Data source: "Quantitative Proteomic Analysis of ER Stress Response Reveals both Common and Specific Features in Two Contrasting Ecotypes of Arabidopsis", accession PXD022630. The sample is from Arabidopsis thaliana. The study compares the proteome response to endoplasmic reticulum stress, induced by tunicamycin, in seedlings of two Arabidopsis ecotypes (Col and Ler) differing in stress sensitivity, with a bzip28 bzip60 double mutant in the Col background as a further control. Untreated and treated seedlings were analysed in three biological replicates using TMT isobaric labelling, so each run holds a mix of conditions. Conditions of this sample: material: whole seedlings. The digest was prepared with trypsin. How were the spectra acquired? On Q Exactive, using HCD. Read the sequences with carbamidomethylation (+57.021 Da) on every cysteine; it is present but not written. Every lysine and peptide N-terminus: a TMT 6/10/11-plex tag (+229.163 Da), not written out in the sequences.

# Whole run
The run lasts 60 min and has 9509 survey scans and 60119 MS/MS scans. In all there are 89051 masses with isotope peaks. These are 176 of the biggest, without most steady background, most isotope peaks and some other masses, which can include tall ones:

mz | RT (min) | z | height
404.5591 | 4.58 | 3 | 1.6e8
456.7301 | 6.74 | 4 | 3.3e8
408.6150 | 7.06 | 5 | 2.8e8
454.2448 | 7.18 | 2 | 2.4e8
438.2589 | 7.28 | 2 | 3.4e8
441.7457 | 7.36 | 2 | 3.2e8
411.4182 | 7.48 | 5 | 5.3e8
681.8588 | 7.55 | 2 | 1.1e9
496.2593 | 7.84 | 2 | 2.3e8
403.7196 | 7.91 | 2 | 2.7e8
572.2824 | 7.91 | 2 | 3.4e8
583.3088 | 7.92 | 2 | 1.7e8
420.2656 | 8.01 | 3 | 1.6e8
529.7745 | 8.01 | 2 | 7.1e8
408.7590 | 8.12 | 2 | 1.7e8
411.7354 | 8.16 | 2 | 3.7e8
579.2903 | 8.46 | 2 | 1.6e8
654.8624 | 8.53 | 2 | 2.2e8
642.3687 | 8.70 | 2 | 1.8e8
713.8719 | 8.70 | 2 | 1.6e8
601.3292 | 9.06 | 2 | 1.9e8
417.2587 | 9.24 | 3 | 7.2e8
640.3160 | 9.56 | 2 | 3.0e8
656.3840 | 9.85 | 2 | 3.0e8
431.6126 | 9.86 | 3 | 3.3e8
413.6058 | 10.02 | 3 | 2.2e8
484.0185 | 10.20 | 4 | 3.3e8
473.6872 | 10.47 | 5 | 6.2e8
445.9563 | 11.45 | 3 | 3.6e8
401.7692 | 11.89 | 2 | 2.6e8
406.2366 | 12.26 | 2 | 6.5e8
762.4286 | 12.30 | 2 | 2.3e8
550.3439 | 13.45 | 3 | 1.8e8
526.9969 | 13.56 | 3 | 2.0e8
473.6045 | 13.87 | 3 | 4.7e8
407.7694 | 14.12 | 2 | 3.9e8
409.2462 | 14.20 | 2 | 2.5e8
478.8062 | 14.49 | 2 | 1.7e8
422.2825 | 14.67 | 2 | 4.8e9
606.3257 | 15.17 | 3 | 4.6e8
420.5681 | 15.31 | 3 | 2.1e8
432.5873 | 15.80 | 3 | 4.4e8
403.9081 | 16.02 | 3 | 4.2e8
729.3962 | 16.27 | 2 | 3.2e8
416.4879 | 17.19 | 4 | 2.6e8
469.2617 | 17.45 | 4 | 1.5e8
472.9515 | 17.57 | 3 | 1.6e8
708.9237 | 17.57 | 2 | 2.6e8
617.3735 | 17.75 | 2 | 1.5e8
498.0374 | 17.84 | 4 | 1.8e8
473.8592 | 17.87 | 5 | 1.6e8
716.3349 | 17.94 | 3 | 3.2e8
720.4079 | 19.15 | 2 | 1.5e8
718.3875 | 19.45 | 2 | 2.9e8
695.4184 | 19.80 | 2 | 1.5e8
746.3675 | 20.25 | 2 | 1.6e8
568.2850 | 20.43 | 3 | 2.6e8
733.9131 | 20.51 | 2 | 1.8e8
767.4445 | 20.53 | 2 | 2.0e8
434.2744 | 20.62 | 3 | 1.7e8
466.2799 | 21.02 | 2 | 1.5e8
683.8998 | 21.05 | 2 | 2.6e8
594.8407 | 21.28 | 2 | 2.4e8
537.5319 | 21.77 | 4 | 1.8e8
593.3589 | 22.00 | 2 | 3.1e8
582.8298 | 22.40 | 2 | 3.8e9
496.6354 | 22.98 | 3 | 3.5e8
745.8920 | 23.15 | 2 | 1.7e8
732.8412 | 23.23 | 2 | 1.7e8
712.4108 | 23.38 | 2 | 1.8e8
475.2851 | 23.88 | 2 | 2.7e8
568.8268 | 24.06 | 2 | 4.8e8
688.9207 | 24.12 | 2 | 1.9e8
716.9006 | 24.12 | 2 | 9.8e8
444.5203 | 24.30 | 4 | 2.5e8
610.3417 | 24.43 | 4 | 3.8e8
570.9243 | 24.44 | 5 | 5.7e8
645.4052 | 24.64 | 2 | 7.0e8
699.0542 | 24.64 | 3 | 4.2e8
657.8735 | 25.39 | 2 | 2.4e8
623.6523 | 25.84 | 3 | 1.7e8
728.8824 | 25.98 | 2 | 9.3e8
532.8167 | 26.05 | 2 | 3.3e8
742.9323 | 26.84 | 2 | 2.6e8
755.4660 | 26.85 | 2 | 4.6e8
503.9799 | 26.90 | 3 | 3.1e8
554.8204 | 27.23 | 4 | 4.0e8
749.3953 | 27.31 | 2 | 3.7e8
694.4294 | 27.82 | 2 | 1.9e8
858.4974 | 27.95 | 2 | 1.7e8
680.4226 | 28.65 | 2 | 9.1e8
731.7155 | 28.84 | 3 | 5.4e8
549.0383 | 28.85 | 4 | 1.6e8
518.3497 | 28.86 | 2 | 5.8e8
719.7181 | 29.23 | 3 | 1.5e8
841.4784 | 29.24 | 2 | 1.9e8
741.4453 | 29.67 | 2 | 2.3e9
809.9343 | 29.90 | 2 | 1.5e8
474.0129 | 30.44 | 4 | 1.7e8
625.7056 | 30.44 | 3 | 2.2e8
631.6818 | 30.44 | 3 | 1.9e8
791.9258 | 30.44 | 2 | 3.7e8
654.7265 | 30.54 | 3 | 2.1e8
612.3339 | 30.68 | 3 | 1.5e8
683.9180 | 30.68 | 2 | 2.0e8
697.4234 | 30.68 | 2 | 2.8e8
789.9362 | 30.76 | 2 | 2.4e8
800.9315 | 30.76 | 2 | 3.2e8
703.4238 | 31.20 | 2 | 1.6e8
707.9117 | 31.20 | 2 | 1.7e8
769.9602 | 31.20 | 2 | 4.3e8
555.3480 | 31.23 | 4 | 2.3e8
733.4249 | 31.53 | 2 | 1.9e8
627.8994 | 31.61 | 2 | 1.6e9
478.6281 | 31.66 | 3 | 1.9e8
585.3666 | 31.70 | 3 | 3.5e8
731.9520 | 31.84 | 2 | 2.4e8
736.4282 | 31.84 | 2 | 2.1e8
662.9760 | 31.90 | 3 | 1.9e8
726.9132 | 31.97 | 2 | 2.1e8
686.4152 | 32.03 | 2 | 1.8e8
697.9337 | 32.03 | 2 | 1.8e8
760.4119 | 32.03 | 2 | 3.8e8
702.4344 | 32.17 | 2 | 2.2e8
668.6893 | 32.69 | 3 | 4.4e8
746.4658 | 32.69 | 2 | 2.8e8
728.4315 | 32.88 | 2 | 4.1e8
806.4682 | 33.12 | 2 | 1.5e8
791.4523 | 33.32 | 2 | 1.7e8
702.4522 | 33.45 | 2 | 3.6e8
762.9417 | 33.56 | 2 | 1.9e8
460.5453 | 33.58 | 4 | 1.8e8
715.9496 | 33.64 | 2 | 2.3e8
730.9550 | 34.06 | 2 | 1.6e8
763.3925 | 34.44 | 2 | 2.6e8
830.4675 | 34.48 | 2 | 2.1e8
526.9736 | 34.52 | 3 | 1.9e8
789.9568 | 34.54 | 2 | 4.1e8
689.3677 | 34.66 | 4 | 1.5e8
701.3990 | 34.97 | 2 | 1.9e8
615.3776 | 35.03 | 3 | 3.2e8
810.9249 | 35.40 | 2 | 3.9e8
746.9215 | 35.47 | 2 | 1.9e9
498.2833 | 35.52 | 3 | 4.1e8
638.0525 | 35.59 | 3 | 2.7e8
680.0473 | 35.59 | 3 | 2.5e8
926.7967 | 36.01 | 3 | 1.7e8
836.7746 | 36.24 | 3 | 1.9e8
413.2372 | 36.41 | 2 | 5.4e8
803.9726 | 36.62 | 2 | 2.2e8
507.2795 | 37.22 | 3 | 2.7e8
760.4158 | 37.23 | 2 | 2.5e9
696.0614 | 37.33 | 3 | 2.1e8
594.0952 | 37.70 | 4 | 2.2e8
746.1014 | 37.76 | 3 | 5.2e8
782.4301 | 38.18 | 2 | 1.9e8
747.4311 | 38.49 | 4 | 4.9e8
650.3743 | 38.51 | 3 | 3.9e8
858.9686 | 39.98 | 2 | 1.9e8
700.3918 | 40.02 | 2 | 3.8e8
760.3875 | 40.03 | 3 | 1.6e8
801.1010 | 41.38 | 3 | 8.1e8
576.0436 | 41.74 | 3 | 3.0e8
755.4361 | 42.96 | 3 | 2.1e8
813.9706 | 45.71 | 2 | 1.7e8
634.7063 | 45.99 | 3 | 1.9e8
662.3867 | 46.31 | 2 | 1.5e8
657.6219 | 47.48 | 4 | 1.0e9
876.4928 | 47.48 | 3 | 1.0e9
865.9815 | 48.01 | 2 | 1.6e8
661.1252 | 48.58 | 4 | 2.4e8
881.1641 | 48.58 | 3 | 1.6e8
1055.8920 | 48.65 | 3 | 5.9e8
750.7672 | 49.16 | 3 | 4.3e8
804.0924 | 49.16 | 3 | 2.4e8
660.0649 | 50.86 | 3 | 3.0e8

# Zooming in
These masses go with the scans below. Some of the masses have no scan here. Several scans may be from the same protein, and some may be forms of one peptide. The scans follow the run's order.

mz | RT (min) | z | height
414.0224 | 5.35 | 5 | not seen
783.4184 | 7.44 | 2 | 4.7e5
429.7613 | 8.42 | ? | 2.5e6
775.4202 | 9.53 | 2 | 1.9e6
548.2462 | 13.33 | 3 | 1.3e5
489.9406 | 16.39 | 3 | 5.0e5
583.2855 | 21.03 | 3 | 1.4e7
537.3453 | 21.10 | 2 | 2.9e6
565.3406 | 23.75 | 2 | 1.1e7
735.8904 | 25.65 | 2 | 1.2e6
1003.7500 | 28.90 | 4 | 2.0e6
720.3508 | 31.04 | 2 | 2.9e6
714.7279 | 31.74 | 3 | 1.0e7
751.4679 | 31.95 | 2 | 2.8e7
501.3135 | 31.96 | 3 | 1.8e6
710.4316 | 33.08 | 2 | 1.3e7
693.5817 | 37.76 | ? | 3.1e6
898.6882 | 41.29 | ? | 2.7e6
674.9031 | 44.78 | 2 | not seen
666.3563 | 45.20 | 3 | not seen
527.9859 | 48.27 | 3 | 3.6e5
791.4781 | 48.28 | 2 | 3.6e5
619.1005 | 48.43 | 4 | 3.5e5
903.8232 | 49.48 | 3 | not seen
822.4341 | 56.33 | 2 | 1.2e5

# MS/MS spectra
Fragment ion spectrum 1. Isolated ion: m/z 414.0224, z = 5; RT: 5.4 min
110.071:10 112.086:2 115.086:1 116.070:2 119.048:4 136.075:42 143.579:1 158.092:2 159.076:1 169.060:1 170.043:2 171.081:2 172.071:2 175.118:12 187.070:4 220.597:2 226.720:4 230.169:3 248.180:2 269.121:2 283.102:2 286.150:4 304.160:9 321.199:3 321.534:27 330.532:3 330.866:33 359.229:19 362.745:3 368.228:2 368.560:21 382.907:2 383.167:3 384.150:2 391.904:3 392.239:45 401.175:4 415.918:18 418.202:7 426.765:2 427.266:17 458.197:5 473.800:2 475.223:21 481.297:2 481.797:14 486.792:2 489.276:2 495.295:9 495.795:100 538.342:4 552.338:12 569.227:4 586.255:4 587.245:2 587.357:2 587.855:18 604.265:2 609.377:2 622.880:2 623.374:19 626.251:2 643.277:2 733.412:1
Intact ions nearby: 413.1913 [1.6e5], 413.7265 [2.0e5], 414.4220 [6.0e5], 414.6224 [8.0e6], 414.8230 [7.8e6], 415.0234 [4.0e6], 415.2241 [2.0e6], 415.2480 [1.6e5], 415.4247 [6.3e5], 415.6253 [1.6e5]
Peptide matches: no reliable match

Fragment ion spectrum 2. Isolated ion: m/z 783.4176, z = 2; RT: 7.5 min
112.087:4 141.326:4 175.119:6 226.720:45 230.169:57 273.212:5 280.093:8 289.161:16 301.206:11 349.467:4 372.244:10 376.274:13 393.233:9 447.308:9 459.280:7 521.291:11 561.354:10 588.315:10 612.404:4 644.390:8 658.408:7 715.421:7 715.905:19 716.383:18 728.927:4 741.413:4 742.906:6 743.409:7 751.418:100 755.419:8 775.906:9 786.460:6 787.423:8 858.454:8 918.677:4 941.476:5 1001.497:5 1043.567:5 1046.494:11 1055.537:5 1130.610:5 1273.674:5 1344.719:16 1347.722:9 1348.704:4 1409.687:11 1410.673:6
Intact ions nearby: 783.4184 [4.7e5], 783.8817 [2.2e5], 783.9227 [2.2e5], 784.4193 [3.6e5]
Peptide matches: {"AASEQAAM(+15.99)NAK": "very strong, 99%"}
Ions assigned:
ion	m/z
whole tag	230.169
a1	273.212
b1	301.206
b2	372.244
y1	376.274
y2	447.308
b3	459.280
y3	561.354
b4	588.315
y4-64	644.390
y5-64	715.421
b5	716.383
prec-64^2	751.418
y6-64	786.460
b6	787.423
b7	858.454
b8-64	941.476
y8-64	1043.567
b9-64	1055.537
y9-64	1130.610

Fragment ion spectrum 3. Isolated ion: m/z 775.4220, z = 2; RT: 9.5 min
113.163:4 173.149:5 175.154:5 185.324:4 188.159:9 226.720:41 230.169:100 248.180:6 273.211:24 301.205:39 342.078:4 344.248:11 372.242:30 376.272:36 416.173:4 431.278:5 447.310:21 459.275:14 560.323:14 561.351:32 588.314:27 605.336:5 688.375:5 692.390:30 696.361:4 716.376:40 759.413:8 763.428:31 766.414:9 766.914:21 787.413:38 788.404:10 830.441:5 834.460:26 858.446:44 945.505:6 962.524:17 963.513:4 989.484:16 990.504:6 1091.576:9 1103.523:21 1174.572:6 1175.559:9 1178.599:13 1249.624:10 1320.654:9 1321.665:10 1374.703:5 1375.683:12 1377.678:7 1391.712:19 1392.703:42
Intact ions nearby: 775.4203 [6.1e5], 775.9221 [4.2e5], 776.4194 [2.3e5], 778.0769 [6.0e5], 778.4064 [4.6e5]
Relative to scan 2, this peptide measures about 15.99 Da lighter. Recurring here: scan 2's b3, b4, b5, b6, b7, y1, y2 and y3.
Peptide matches: {"AASEQAAMNAK": "very strong, 99%"}
Ions assigned:
ion	m/z
whole tag	230.169
a1	273.211
b1	301.205
a2	344.248
b2	372.242
y1	376.272
int(ASEQ)	416.173
a3	431.278
y2	447.310
b3	459.275
a4	560.323
y3	561.351
b4	588.314
a5	688.375
y4	692.390
b5	716.376
a6	759.413
y5	763.428
prec-18^2	766.414
prec-17^2	766.914
b6	787.413
b6 M+1	788.404
a7	830.441
y6	834.460
b7	858.446
y7-17	945.505
y7	962.524
y7 M+1	963.513
b8	989.484
y8	1091.576
b9	1103.523
b10	1174.572
y9	1178.599
y10	1249.624

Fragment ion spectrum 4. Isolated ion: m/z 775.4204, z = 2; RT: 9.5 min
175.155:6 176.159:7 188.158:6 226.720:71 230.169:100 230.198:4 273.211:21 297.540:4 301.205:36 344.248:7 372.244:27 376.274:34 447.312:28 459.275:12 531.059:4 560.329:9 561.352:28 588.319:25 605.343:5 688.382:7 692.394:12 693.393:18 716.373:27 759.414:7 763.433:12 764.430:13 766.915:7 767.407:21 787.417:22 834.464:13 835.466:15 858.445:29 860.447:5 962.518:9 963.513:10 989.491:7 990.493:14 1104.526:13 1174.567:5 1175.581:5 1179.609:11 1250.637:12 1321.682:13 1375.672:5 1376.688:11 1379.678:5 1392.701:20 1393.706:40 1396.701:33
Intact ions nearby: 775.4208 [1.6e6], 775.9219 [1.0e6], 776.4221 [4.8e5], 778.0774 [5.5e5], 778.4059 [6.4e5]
The same precursor as scan 3 and at about the same time. The peaks in common include that scan's b10, y1, y2, y3, y4, y5, y6 and y7.
Peptide matches: {"AASEQAAMNAK": "very strong, 99%"}
Ions assigned:
ion	m/z
whole tag	230.169
a1	273.211
b1	301.205
a2	344.248
b2	372.244
y1	376.274
y2	447.312
b3	459.275
a4	560.329
y3	561.352
b4	588.319
a5	688.382
y4	692.394
b5	716.373
a6	759.414
y5	763.433
prec-17^2	766.915
b6	787.417
y6	834.464
b7	858.445
y7	962.518
y7 M+1	963.513
b8	989.491
b10	1174.567
b10 M+1	1175.581

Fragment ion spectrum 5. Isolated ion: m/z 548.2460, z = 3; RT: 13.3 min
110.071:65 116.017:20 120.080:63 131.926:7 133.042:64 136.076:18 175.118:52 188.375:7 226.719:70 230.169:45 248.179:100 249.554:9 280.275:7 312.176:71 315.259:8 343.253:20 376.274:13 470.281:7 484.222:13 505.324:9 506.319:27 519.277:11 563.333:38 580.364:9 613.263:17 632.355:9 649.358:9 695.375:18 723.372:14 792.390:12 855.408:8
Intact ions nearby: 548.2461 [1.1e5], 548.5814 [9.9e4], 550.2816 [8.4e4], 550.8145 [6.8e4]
Peptide matches: {"LYGCCFEGDHR": "very strong, 99%"}
Ions assigned:
ion	m/z
H immonium	110.071
F immonium	120.080
C(cam) immonium	133.042
Y immonium	136.076
y1	175.118
whole tag	230.169
y2	312.176
a1	315.259
b1	343.253
y4	484.222
b2	506.319
b3	563.333
y5	613.263
a4	695.375
b4	723.372

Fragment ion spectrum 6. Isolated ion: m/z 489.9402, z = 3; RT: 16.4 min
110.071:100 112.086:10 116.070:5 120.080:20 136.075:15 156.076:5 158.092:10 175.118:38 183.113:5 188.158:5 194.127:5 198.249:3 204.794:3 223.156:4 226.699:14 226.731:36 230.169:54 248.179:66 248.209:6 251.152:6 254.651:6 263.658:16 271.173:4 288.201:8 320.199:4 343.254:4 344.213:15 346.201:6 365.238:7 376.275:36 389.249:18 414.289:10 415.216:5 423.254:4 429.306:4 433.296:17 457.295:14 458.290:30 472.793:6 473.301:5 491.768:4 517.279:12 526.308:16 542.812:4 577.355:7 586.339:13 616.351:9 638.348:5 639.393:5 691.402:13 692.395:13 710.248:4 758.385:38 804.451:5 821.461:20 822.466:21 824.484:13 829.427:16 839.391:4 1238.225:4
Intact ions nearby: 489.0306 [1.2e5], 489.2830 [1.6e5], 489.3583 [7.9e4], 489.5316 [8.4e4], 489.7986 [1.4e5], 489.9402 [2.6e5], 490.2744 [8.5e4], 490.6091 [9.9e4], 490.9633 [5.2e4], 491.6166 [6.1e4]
Peptide matches: {"NLEGDALHTLR": "very strong, 99%"}
Ions assigned:
ion	m/z
H immonium	110.071
R-17 immonium	112.086
y1-17	158.092
y1	175.118
int(LH-28)	223.156
whole tag	230.169
int(LH)	251.152
y4-18^2	254.651
y4^2	263.658
y2-17	271.173
y2	288.201
y5^2	320.199
b1	344.213
y3	389.249
a2	429.306
b2	457.295
y4	526.308
b3	586.339
b10-18^2	638.348
y5	639.393
b5	758.385
b6	829.427

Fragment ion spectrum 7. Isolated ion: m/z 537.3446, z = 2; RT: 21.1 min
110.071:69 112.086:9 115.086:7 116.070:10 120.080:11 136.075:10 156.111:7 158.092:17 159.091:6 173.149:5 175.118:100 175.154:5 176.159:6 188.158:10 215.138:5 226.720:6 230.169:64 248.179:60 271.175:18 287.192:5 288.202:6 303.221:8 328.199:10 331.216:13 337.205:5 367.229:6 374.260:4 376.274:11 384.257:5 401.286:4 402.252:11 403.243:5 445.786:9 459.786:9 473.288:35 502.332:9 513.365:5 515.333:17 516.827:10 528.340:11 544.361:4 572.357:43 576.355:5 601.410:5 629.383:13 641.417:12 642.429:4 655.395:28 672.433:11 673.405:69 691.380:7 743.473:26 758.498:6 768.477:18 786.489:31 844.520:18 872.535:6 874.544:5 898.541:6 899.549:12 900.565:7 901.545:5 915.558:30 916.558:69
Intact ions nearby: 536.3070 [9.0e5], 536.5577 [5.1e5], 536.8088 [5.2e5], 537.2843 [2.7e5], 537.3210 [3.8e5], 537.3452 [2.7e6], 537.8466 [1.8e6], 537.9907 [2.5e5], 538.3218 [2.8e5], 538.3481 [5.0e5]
Peptide matches: {"TAAVTLLR": "very strong, 99%"}
Ions assigned:
ion	m/z
R-17 immonium	112.086
y1-17	158.092
y1	175.118
int(TL)	215.138
whole tag	230.169
y2-17	271.175
y2	288.202
a1	303.221
b1	331.216
a2	374.260
y3	401.286
b2	402.252
b3	473.288
y4	502.332
prec-18^2	528.340
a4	544.361
b4	572.357
b5-18	655.395
y6	672.433
b5	673.405
y7	743.473
a6	758.498
b6-18	768.477
b6	786.489

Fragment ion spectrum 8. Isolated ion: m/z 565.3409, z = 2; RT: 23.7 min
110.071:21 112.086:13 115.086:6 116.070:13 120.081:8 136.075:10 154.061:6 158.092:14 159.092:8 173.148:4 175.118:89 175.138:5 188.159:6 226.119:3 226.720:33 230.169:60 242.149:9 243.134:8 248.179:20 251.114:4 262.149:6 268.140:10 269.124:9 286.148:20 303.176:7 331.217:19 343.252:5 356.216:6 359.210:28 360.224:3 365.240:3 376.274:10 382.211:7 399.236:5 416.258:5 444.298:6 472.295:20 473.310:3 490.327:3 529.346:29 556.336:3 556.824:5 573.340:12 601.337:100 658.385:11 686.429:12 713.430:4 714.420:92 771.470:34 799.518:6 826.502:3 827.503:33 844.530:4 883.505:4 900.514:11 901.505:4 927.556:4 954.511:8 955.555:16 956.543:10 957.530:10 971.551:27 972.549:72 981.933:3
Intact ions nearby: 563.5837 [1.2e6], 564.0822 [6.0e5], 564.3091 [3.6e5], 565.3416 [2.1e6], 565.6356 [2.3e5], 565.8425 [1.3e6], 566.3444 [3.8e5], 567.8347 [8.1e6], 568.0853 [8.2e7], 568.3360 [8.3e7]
Peptide matches: {"ELELLQR": "strong, 95%", "ELEILQR": "very weak, 5%"}
Ions assigned (top candidate):
ion	m/z
R-17 immonium	112.086
y1-17	158.092
y1	175.118
whole tag	230.169
int(LQ)	242.149
int(LE)	243.134
y2-17	286.148
y2	303.176
a1	331.217
int(LEL)	356.216
b1	359.210
y3-17	399.236
y3	416.258
a2	444.298
b2	472.295
y4	529.346
prec-18^2	556.336
prec-17^2	556.824
a3	573.340
b3	601.337
y5	658.385
a4	686.429
b4	714.420
y6	771.470
a5	799.518
b5	827.503
a6	927.556
b6	955.555
b6 M+1	956.543
b6 M+2	957.530

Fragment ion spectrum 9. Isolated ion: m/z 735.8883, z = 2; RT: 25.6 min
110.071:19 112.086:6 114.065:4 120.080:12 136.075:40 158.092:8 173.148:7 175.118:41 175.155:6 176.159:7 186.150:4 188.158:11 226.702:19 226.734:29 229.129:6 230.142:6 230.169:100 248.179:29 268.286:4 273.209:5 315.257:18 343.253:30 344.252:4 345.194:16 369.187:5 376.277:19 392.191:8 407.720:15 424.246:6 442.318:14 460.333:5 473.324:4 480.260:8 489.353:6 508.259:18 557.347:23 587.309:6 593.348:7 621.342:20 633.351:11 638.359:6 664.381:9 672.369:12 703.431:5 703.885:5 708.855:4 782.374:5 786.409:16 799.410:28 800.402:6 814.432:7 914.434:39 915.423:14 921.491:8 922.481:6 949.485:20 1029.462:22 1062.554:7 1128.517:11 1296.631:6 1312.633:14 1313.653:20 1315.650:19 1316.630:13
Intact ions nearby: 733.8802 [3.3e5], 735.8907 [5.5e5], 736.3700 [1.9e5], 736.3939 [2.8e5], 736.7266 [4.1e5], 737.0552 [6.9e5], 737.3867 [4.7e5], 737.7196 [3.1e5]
Peptide matches: {"IVN(+0.98)DNYLYAR": "very strong, 99%"}
Ions assigned:
ion	m/z
R-17 immonium	112.086
Y immonium	136.075
y1-17	158.092
y1	175.118
y2-17	229.129
whole tag	230.169
a1	315.257
b1	343.253
b1 M+1	344.252
y3-17	392.191
b2	442.318
b3	557.347
b4	672.369
y6-17	782.374
b5	786.409
y6	799.410
y6 M+1	800.402
y7	914.434
y7 M+1	915.423
a6	921.491
a6 M+1	922.481
b6	949.485
y8	1029.462
b7	1062.554
y9	1128.517
b9	1296.631

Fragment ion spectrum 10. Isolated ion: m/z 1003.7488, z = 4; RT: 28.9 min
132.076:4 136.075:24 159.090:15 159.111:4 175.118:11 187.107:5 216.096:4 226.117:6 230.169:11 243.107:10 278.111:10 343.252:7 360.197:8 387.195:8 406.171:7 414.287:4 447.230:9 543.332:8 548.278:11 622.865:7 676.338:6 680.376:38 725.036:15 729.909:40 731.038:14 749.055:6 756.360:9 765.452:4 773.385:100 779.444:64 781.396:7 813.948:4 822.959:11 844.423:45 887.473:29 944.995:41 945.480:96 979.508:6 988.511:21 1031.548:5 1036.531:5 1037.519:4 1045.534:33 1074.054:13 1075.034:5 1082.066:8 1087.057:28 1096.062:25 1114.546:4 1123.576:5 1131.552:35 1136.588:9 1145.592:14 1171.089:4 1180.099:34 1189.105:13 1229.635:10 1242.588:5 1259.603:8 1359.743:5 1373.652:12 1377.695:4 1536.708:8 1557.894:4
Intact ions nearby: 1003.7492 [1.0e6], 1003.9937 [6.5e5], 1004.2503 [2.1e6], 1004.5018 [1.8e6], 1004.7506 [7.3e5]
Peptide matches: {"LAETQDKDVVSEDSNTVSVYNQWTAPQTSGQR": "very strong, 99%"}
Ions assigned:
ion	m/z
Y immonium	136.075
W immonium	159.090
int(VS-28)	159.111
y1	175.118
int(VS)	187.107
int(NT)	216.096
int(PQ)	226.117
whole tag	230.169
int(NQ)	243.107
int(YN)	278.111
b1	343.252
y3	360.197
y7^2	387.195
int(YNQ)	406.171
b2	414.287
y4	447.230
b3	543.332
y5	548.278
b7^2	622.865
y6	676.338
b8^2	680.376
b9^2	729.909
y7-17	756.360
y7	773.385
b10^2	779.444
b11-18^2	813.948
b11^2	822.959
y8	844.423
b6	887.473
b13^2	944.995
y9	945.480
b14-18^2	979.508
b14^2	988.511
b15-18^2	1036.531
b15^2	1045.534
b16-18^2	1087.057
b16^2	1096.062
y10	1131.552
b17-18^2	1136.588
b17^2	1145.592
b18-18^2	1180.099
b18^2	1189.105
b19-18^2	1229.635
y11-17	1242.588
y11	1259.603
b8	1359.743
y12	1373.652
y13	1536.708
b10	1557.894

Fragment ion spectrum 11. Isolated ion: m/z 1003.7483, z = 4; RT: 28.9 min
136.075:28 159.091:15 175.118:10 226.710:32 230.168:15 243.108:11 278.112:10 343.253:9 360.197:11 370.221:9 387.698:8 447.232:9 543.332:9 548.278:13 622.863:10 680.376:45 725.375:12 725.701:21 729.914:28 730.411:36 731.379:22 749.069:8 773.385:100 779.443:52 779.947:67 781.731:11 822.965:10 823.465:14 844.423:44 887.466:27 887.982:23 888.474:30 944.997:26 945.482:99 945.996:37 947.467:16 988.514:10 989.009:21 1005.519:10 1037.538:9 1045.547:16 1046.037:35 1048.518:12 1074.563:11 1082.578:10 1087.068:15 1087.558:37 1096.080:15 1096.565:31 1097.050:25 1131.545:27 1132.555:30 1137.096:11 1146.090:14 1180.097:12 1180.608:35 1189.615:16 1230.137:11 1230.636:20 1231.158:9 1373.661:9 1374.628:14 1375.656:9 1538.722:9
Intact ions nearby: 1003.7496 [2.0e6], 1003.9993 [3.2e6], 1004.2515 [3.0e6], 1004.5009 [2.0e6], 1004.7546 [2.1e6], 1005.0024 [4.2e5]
Same precursor as scan 10 and at about the same time. The peaks in common include that scan's y3, y4, y5, y7, y8, y9, y10 and y12.
Peptide matches: {"LAETQDKDVVSEDSNTVSVYNQWTAPQTSGQR": "very strong, 99%"}
Ions assigned:
ion	m/z
Y immonium	136.075
W immonium	159.091
y1	175.118
whole tag	230.168
int(NQ)	243.108
int(YN)	278.112
b1	343.253
y3	360.197
y4	447.232
b3	543.332
y5	548.278
b7^2	622.863
b8^2	680.376
b9^2	729.914
b9^2 M+1	730.411
y7	773.385
b10^2	779.443
b10^2 M+1	779.947
b11^2	822.965
b11^2 M+1	823.465
y8	844.423
b6	887.466
b6 M+1	888.474
b13^2	944.997
y9	945.482
b14^2	988.514
b14^2 M+1	989.009
b15^2	1045.547
b15^2 M+1	1046.037
b16-18^2	1087.068
b16-17^2	1087.558
y10	1131.545
y10 M+1	1132.555
b17-17^2	1137.096
b18-18^2	1180.097
b18-17^2	1180.608
b19-17^2	1230.137
b19-17^2 M+1	1230.636
b19-17^2 M+2	1231.158
y12	1373.661

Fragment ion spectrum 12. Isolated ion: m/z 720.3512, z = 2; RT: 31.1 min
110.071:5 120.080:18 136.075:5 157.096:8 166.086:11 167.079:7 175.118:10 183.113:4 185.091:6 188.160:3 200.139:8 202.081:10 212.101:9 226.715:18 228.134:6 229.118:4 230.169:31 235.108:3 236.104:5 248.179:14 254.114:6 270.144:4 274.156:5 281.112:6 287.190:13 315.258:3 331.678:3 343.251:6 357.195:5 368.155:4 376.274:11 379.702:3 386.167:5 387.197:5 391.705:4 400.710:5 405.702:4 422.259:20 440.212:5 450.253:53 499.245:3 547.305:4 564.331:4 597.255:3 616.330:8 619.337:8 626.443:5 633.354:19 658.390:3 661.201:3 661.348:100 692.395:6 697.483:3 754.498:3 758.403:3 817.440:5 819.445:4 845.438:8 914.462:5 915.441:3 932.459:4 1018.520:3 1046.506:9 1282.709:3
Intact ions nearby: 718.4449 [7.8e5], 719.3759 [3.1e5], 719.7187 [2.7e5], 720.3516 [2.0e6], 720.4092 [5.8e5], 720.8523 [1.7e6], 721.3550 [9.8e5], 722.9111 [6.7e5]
Peptide matches: {"GYPNPSSNLDF": "very strong, 99%"}
Ions assigned:
ion	m/z
F immonium	120.080
Y immonium	136.075
int(PS-28)	157.096
y1	166.086
int(PS-18)	167.079
int(PS)	185.091
int(NL-28)	200.139
int(SN)	202.081
int(PN)	212.101
int(NL)	228.134
int(LD)	229.118
whole tag	230.169
y2	281.112
b1	287.190
int(NPSS)	386.167
a2	422.259
b2	450.253
int(PSSNL)	499.245
b3	547.305
int(PNPSSN)	597.255
a4	633.354
b4	661.348
b5	758.403
a6	817.440
b6	845.438
b7-18	914.462
b7-17	915.441
b7	932.459
a8	1018.520
b8	1046.506

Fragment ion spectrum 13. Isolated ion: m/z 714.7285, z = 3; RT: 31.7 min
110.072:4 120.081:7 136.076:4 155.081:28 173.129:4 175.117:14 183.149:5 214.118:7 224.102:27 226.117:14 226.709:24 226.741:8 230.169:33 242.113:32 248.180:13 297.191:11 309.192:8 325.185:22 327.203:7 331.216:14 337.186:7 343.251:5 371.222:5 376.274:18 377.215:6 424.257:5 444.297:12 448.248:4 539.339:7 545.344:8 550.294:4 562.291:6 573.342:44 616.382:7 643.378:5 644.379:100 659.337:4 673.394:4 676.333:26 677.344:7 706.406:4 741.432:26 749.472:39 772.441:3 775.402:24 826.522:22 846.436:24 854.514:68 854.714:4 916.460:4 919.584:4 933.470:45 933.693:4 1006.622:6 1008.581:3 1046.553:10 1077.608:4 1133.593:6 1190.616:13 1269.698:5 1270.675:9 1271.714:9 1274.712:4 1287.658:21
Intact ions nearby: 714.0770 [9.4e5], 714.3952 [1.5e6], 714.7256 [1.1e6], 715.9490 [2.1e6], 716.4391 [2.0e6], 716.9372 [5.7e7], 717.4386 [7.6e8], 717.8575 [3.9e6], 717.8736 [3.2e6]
Peptide matches: {"TLEAPLPGSLSAVNNATTR selected as M+1": "very strong, 99%"}
Ions assigned:
ion	m/z
int(PG)	155.081
y1	175.117
int(VN)	214.118
int(PGS-18)	224.102
whole tag	230.169
int(PGS)	242.113
b1	331.216
int(LSAV)	371.222
y3	377.215
b2	444.297
y4	448.248
a3	545.344
y5	562.291
b3	573.342
a4	616.382
b4	644.379
y6	676.333
y6 M+1	677.344
b5	741.432
y7	775.402
a6	826.522
y8	846.436
b6	854.514
y9	933.470
b8	1008.581
y10	1046.553
b9-18	1077.608
y11	1133.593
y12	1190.616
y13	1287.658

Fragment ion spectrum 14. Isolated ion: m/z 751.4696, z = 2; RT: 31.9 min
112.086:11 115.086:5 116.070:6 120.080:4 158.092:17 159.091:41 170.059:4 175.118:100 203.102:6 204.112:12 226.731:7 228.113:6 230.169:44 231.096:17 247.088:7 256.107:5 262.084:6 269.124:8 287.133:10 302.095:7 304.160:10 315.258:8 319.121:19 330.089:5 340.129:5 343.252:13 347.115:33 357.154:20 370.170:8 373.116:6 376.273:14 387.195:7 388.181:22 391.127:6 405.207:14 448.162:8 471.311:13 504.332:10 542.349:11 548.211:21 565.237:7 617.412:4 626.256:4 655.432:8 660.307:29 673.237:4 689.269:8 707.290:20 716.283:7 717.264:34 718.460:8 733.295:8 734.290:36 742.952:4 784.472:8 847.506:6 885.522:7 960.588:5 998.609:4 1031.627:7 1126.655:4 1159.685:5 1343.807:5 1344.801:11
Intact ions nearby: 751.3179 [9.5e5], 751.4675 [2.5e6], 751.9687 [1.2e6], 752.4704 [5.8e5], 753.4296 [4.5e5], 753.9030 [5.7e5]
Peptide matches: {"LQALETLQK": "very strong, 99%"}
Ions assigned:
ion	m/z
whole tag	230.169
a1	315.258
b1	343.252
y1	376.273
b2	471.311
y2	504.332
b3	542.349
y3	617.412
b4	655.432
y4	718.460
prec-17^2	742.952
b5	784.472
y5	847.506
b6	885.522
y6	960.588
b7	998.609
y7	1031.627
b8	1126.655
y8	1159.685

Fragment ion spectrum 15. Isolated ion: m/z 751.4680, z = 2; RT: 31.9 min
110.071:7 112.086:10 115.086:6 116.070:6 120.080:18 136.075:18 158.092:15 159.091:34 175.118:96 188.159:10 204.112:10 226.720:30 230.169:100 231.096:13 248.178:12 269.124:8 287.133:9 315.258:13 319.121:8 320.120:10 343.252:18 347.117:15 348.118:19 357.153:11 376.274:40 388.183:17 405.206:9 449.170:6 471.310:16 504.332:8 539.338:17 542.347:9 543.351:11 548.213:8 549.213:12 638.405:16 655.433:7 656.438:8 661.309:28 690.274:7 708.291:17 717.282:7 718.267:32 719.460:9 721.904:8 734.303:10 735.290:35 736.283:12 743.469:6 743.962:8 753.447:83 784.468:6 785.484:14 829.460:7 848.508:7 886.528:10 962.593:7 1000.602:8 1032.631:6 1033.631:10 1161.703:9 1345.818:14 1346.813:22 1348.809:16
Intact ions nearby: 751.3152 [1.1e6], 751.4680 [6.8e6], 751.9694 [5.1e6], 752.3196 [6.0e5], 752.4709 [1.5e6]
Same precursor as scan 14 and at about the same time. The peaks in common include scan 14's b1, b2, b3, b4, b5, y1 and y2.
Peptide matches: {"LQALETLQK": "strong, 90%"}
Ions assigned:
ion	m/z
whole tag	230.169
a1	315.258
b1	343.252
y1	376.274
b2	471.310
y2	504.332
b3	542.347
b4-17	638.405
b4	655.433
b5	784.468

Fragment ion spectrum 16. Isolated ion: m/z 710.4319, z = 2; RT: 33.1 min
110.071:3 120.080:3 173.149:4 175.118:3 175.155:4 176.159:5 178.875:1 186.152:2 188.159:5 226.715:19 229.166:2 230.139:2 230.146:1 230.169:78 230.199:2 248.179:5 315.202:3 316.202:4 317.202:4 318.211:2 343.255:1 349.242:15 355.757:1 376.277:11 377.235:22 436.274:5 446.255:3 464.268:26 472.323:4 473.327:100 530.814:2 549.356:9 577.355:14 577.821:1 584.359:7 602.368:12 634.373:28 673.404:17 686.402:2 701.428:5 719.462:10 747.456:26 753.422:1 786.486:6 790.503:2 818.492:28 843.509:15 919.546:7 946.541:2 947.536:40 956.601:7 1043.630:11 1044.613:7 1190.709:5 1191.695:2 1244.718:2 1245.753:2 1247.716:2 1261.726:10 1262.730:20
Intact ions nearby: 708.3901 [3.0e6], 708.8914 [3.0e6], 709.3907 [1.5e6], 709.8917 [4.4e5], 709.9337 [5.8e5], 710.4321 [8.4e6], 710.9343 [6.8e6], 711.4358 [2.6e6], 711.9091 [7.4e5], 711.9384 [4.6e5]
Peptide matches: {"FSLGLAEPK": "very strong, 99%"}
Ions assigned:
ion	m/z
F immonium	120.080
whole tag	230.169
a1	349.242
y1	376.277
b1	377.235
a2	436.274
b2-18	446.255
b2	464.268
y2	473.327
a3	549.356
b3	577.355
y3-18	584.359
y3	602.368
b4	634.373
y4	673.404
prec-18^2	701.428
a5	719.462
b5	747.456
y5	786.486
a6	790.503
b6	818.492
y6	843.509
a7	919.546
b7	947.536
y7	956.601
y8	1043.630

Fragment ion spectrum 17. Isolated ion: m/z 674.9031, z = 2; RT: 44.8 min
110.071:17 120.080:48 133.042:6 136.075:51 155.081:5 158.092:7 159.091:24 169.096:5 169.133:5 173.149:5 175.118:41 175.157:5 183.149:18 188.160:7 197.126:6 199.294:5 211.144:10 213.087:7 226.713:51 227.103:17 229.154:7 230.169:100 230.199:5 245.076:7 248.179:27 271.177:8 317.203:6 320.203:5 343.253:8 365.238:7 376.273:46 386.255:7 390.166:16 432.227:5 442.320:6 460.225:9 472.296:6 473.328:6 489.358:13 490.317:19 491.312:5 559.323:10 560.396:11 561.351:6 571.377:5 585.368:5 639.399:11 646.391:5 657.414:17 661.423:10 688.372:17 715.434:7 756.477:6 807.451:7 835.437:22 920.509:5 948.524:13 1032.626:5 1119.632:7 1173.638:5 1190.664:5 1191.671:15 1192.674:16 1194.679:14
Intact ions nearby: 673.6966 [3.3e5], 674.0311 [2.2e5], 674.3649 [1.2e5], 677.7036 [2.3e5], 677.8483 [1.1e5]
Peptide matches: {"SIEEFLLLR": "very strong, 99%"}
Ions assigned:
ion	m/z
F immonium	120.080
y1-17	158.092
y1	175.118
whole tag	230.169
y2-17	271.177
b1	317.203
b3	559.323
y5	661.423
b4	688.372
a5	807.451
b5	835.437
b6	948.524
y8	1032.626

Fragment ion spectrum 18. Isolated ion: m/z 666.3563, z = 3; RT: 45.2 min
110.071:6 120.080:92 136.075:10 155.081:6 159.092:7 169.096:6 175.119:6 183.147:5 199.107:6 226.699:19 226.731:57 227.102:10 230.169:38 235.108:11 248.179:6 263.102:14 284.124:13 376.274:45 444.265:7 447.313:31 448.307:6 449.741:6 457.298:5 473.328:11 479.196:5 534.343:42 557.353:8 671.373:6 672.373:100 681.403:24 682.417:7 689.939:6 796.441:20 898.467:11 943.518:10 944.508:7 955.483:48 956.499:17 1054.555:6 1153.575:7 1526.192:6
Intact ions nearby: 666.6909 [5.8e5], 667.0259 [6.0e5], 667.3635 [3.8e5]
Peptide matches: {"VN(+0.98)LDPEGVFDFSAK": "very strong, 98%"}
Ions assigned:
ion	m/z
F immonium	120.080
int(PE-28)	199.107
int(PE)	227.102
whole tag	230.169
int(FS)	235.108
int(FD)	263.102
int(PEG)	284.124
y1	376.274
b2	444.265
y2	447.313
y3	534.343
b3	557.353
b4	672.373
y4	681.403
y4 M+1	682.417
y5	796.441
b6	898.467
y6	943.518
y6 M+1	944.508
b7	955.483
b7 M+1	956.499
b8	1054.555

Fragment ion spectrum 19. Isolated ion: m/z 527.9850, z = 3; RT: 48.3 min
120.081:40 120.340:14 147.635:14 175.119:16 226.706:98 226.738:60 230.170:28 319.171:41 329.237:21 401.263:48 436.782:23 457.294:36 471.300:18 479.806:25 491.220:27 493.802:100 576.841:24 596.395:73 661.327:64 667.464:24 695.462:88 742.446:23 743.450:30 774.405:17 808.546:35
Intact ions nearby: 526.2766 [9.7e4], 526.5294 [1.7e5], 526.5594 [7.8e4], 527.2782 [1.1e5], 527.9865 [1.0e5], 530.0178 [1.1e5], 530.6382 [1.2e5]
Peptide matches: {"VGPLVLLGLGDGSR": "very strong, 99%"}
Ions assigned:
ion	m/z
y1	175.119
whole tag	230.170
y3	319.171
b1	329.237
y5	491.220
b4	596.395
y7	661.327
a5	667.464
b5	695.462
y8	774.405
b6	808.546

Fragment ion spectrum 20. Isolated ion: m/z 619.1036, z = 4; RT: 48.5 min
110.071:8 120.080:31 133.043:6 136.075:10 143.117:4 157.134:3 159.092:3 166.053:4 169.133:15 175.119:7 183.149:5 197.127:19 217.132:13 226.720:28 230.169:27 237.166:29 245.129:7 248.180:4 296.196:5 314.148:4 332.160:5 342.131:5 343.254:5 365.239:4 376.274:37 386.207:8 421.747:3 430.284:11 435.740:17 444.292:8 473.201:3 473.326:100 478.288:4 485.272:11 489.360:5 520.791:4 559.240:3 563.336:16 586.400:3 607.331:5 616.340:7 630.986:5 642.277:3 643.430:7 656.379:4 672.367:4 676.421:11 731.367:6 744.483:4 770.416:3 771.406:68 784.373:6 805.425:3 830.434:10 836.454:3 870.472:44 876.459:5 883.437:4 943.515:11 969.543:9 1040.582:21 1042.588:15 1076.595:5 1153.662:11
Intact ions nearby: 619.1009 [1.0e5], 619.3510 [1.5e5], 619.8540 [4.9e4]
Peptide matches: {"ISPEDVVALPFSSGTTGLPK": "very strong, 99%"}
Ions assigned:
ion	m/z
F immonium	120.080
int(PF-28)	217.132
whole tag	230.169
y2^2	237.166
int(PF)	245.129
int(PFS-18)	314.148
int(PFS)	332.160
int(PED)	342.131
b1	343.254
y1	376.274
b2	430.284
y2	473.326
y4	643.430
b4	656.379
y5	744.483
b5	771.406
b6	870.472
b7	969.543
b8	1040.582
b9	1153.662

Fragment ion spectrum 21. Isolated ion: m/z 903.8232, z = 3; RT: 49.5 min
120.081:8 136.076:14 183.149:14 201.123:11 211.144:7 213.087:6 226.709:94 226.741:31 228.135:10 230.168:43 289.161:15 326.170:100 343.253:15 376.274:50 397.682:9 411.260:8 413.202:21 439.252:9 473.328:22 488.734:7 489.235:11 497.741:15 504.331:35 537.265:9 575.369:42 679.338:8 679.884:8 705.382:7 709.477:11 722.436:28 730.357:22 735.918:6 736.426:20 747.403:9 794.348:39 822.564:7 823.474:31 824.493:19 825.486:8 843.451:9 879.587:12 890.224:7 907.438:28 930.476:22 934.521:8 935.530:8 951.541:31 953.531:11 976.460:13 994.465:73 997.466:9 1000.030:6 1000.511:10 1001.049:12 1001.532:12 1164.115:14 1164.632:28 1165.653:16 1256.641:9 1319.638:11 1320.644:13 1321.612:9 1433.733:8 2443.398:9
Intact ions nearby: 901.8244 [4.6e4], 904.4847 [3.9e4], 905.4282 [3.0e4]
Peptide matches: {"ASM(+15.99)GSDLSPLDLINVQTFAQK": "very strong, 99%"}
Ions assigned:
ion	m/z
F immonium	120.081
whole tag	230.168
int(PLD)	326.170
y1	376.274
int(LSPL)	411.260
int(DLSP)	413.202
int(PLDL)	439.252
y2	504.331
y3	575.369
y4	722.436
b6-64	730.357
b6	794.348
y5	823.474
b7	907.438
b8-64	930.476
y6-17	934.521
y6-17 M+1	935.530
y6	951.541
b8-18	976.460
b8	994.465
y8	1164.632
y8 M+1	1165.653
b11	1319.638
b11 M+1	1320.644

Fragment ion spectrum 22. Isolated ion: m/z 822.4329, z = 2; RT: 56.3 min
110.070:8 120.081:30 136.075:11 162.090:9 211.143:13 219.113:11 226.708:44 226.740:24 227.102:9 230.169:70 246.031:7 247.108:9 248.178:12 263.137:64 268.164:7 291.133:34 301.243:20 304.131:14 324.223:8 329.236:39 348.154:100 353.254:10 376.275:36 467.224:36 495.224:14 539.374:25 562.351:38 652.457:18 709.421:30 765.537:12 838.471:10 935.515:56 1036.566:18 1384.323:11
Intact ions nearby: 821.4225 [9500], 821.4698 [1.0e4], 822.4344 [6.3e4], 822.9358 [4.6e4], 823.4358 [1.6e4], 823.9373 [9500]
Peptide matches: no reliable match

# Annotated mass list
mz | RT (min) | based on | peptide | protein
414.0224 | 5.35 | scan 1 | not assigned | -
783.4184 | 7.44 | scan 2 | AASEQAAM(+15.99)NAK | ACBP4
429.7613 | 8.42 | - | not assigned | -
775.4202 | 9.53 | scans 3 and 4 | AASEQAAMNAK | ACBP4
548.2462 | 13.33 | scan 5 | LYGCCFEGDHR | Nucleolar protein 56 (A0A7G2E185)
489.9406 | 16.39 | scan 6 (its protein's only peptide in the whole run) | NLEGDALHTLR | Leucine-rich repeat and WD repeat-containing protein 1 (A0A7G2E253) (rests on one peptide)
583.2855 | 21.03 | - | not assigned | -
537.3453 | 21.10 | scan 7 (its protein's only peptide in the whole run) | TAAVTLLR | GATA zinc finger protein (A0A5S9XKC1) (rests on one peptide)
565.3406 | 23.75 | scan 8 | ELELLQR | ACBP4 (or a close relative)
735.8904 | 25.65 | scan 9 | IVN(+0.98)DNYLYAR | Nucleolar protein 56 (A0A7G2E185)
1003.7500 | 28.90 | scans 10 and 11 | LAETQDKDVVSEDSNTVSVYNQWTAPQTSGQR | ACBP4
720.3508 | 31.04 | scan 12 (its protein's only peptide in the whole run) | GYPNPSSNLDF | Essential protein Yae1 N-terminal domain-containing protein (A0A178VPN6) (rests on one peptide)
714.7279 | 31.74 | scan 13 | TLEAPLPGSLSAVNNATTR selected as M+1 | ACBP4
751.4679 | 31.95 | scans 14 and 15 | LQALETLQK | a variant or close relative of ACBP4
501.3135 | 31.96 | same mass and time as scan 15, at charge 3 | LQALETLQK | a variant or close relative of ACBP4
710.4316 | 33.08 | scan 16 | FSLGLAEPK | Nucleolar protein 56 (A0A7G2E185)
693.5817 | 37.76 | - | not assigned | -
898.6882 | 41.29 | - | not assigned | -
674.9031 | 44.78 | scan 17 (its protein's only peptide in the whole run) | SIEEFLLLR | DJ1C (rests on one peptide)
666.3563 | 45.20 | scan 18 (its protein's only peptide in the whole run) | VN(+0.98)LDPEGVFDFSAK | P23-1 (rests on one peptide)
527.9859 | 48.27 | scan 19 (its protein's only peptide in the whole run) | VGPLVLLGLGDGSR | F4F7.24 (rests on one peptide)
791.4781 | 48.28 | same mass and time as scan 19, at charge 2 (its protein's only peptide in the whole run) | VGPLVLLGLGDGSR | F4F7.24 (rests on one peptide)
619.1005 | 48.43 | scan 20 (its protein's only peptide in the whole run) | ISPEDVVALPFSSGTTGLPK | 4CL2 (rests on one peptide)
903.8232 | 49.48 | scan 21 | ASM(+15.99)GSDLSPLDLINVQTFAQK | Nucleolar protein 56 (A0A7G2E185)
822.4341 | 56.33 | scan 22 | not assigned | -

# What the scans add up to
- Scans 2, 3, 4, 8, 10, 11, 13, 14 and 15: 5 peptides of Acyl-CoA-binding domain-containing protein 4 (ACBP4, Q9MA55) or of its close relatives.
- Scans 5, 9, 16 and 21: 4 peptides of Nucleolar protein 56 (AT9943_LOCUS4049, A0A7G2E185). These scans cover residues 808-818, 1182-1190, 1294-1303 and 1341-1361 of its 1663 residues.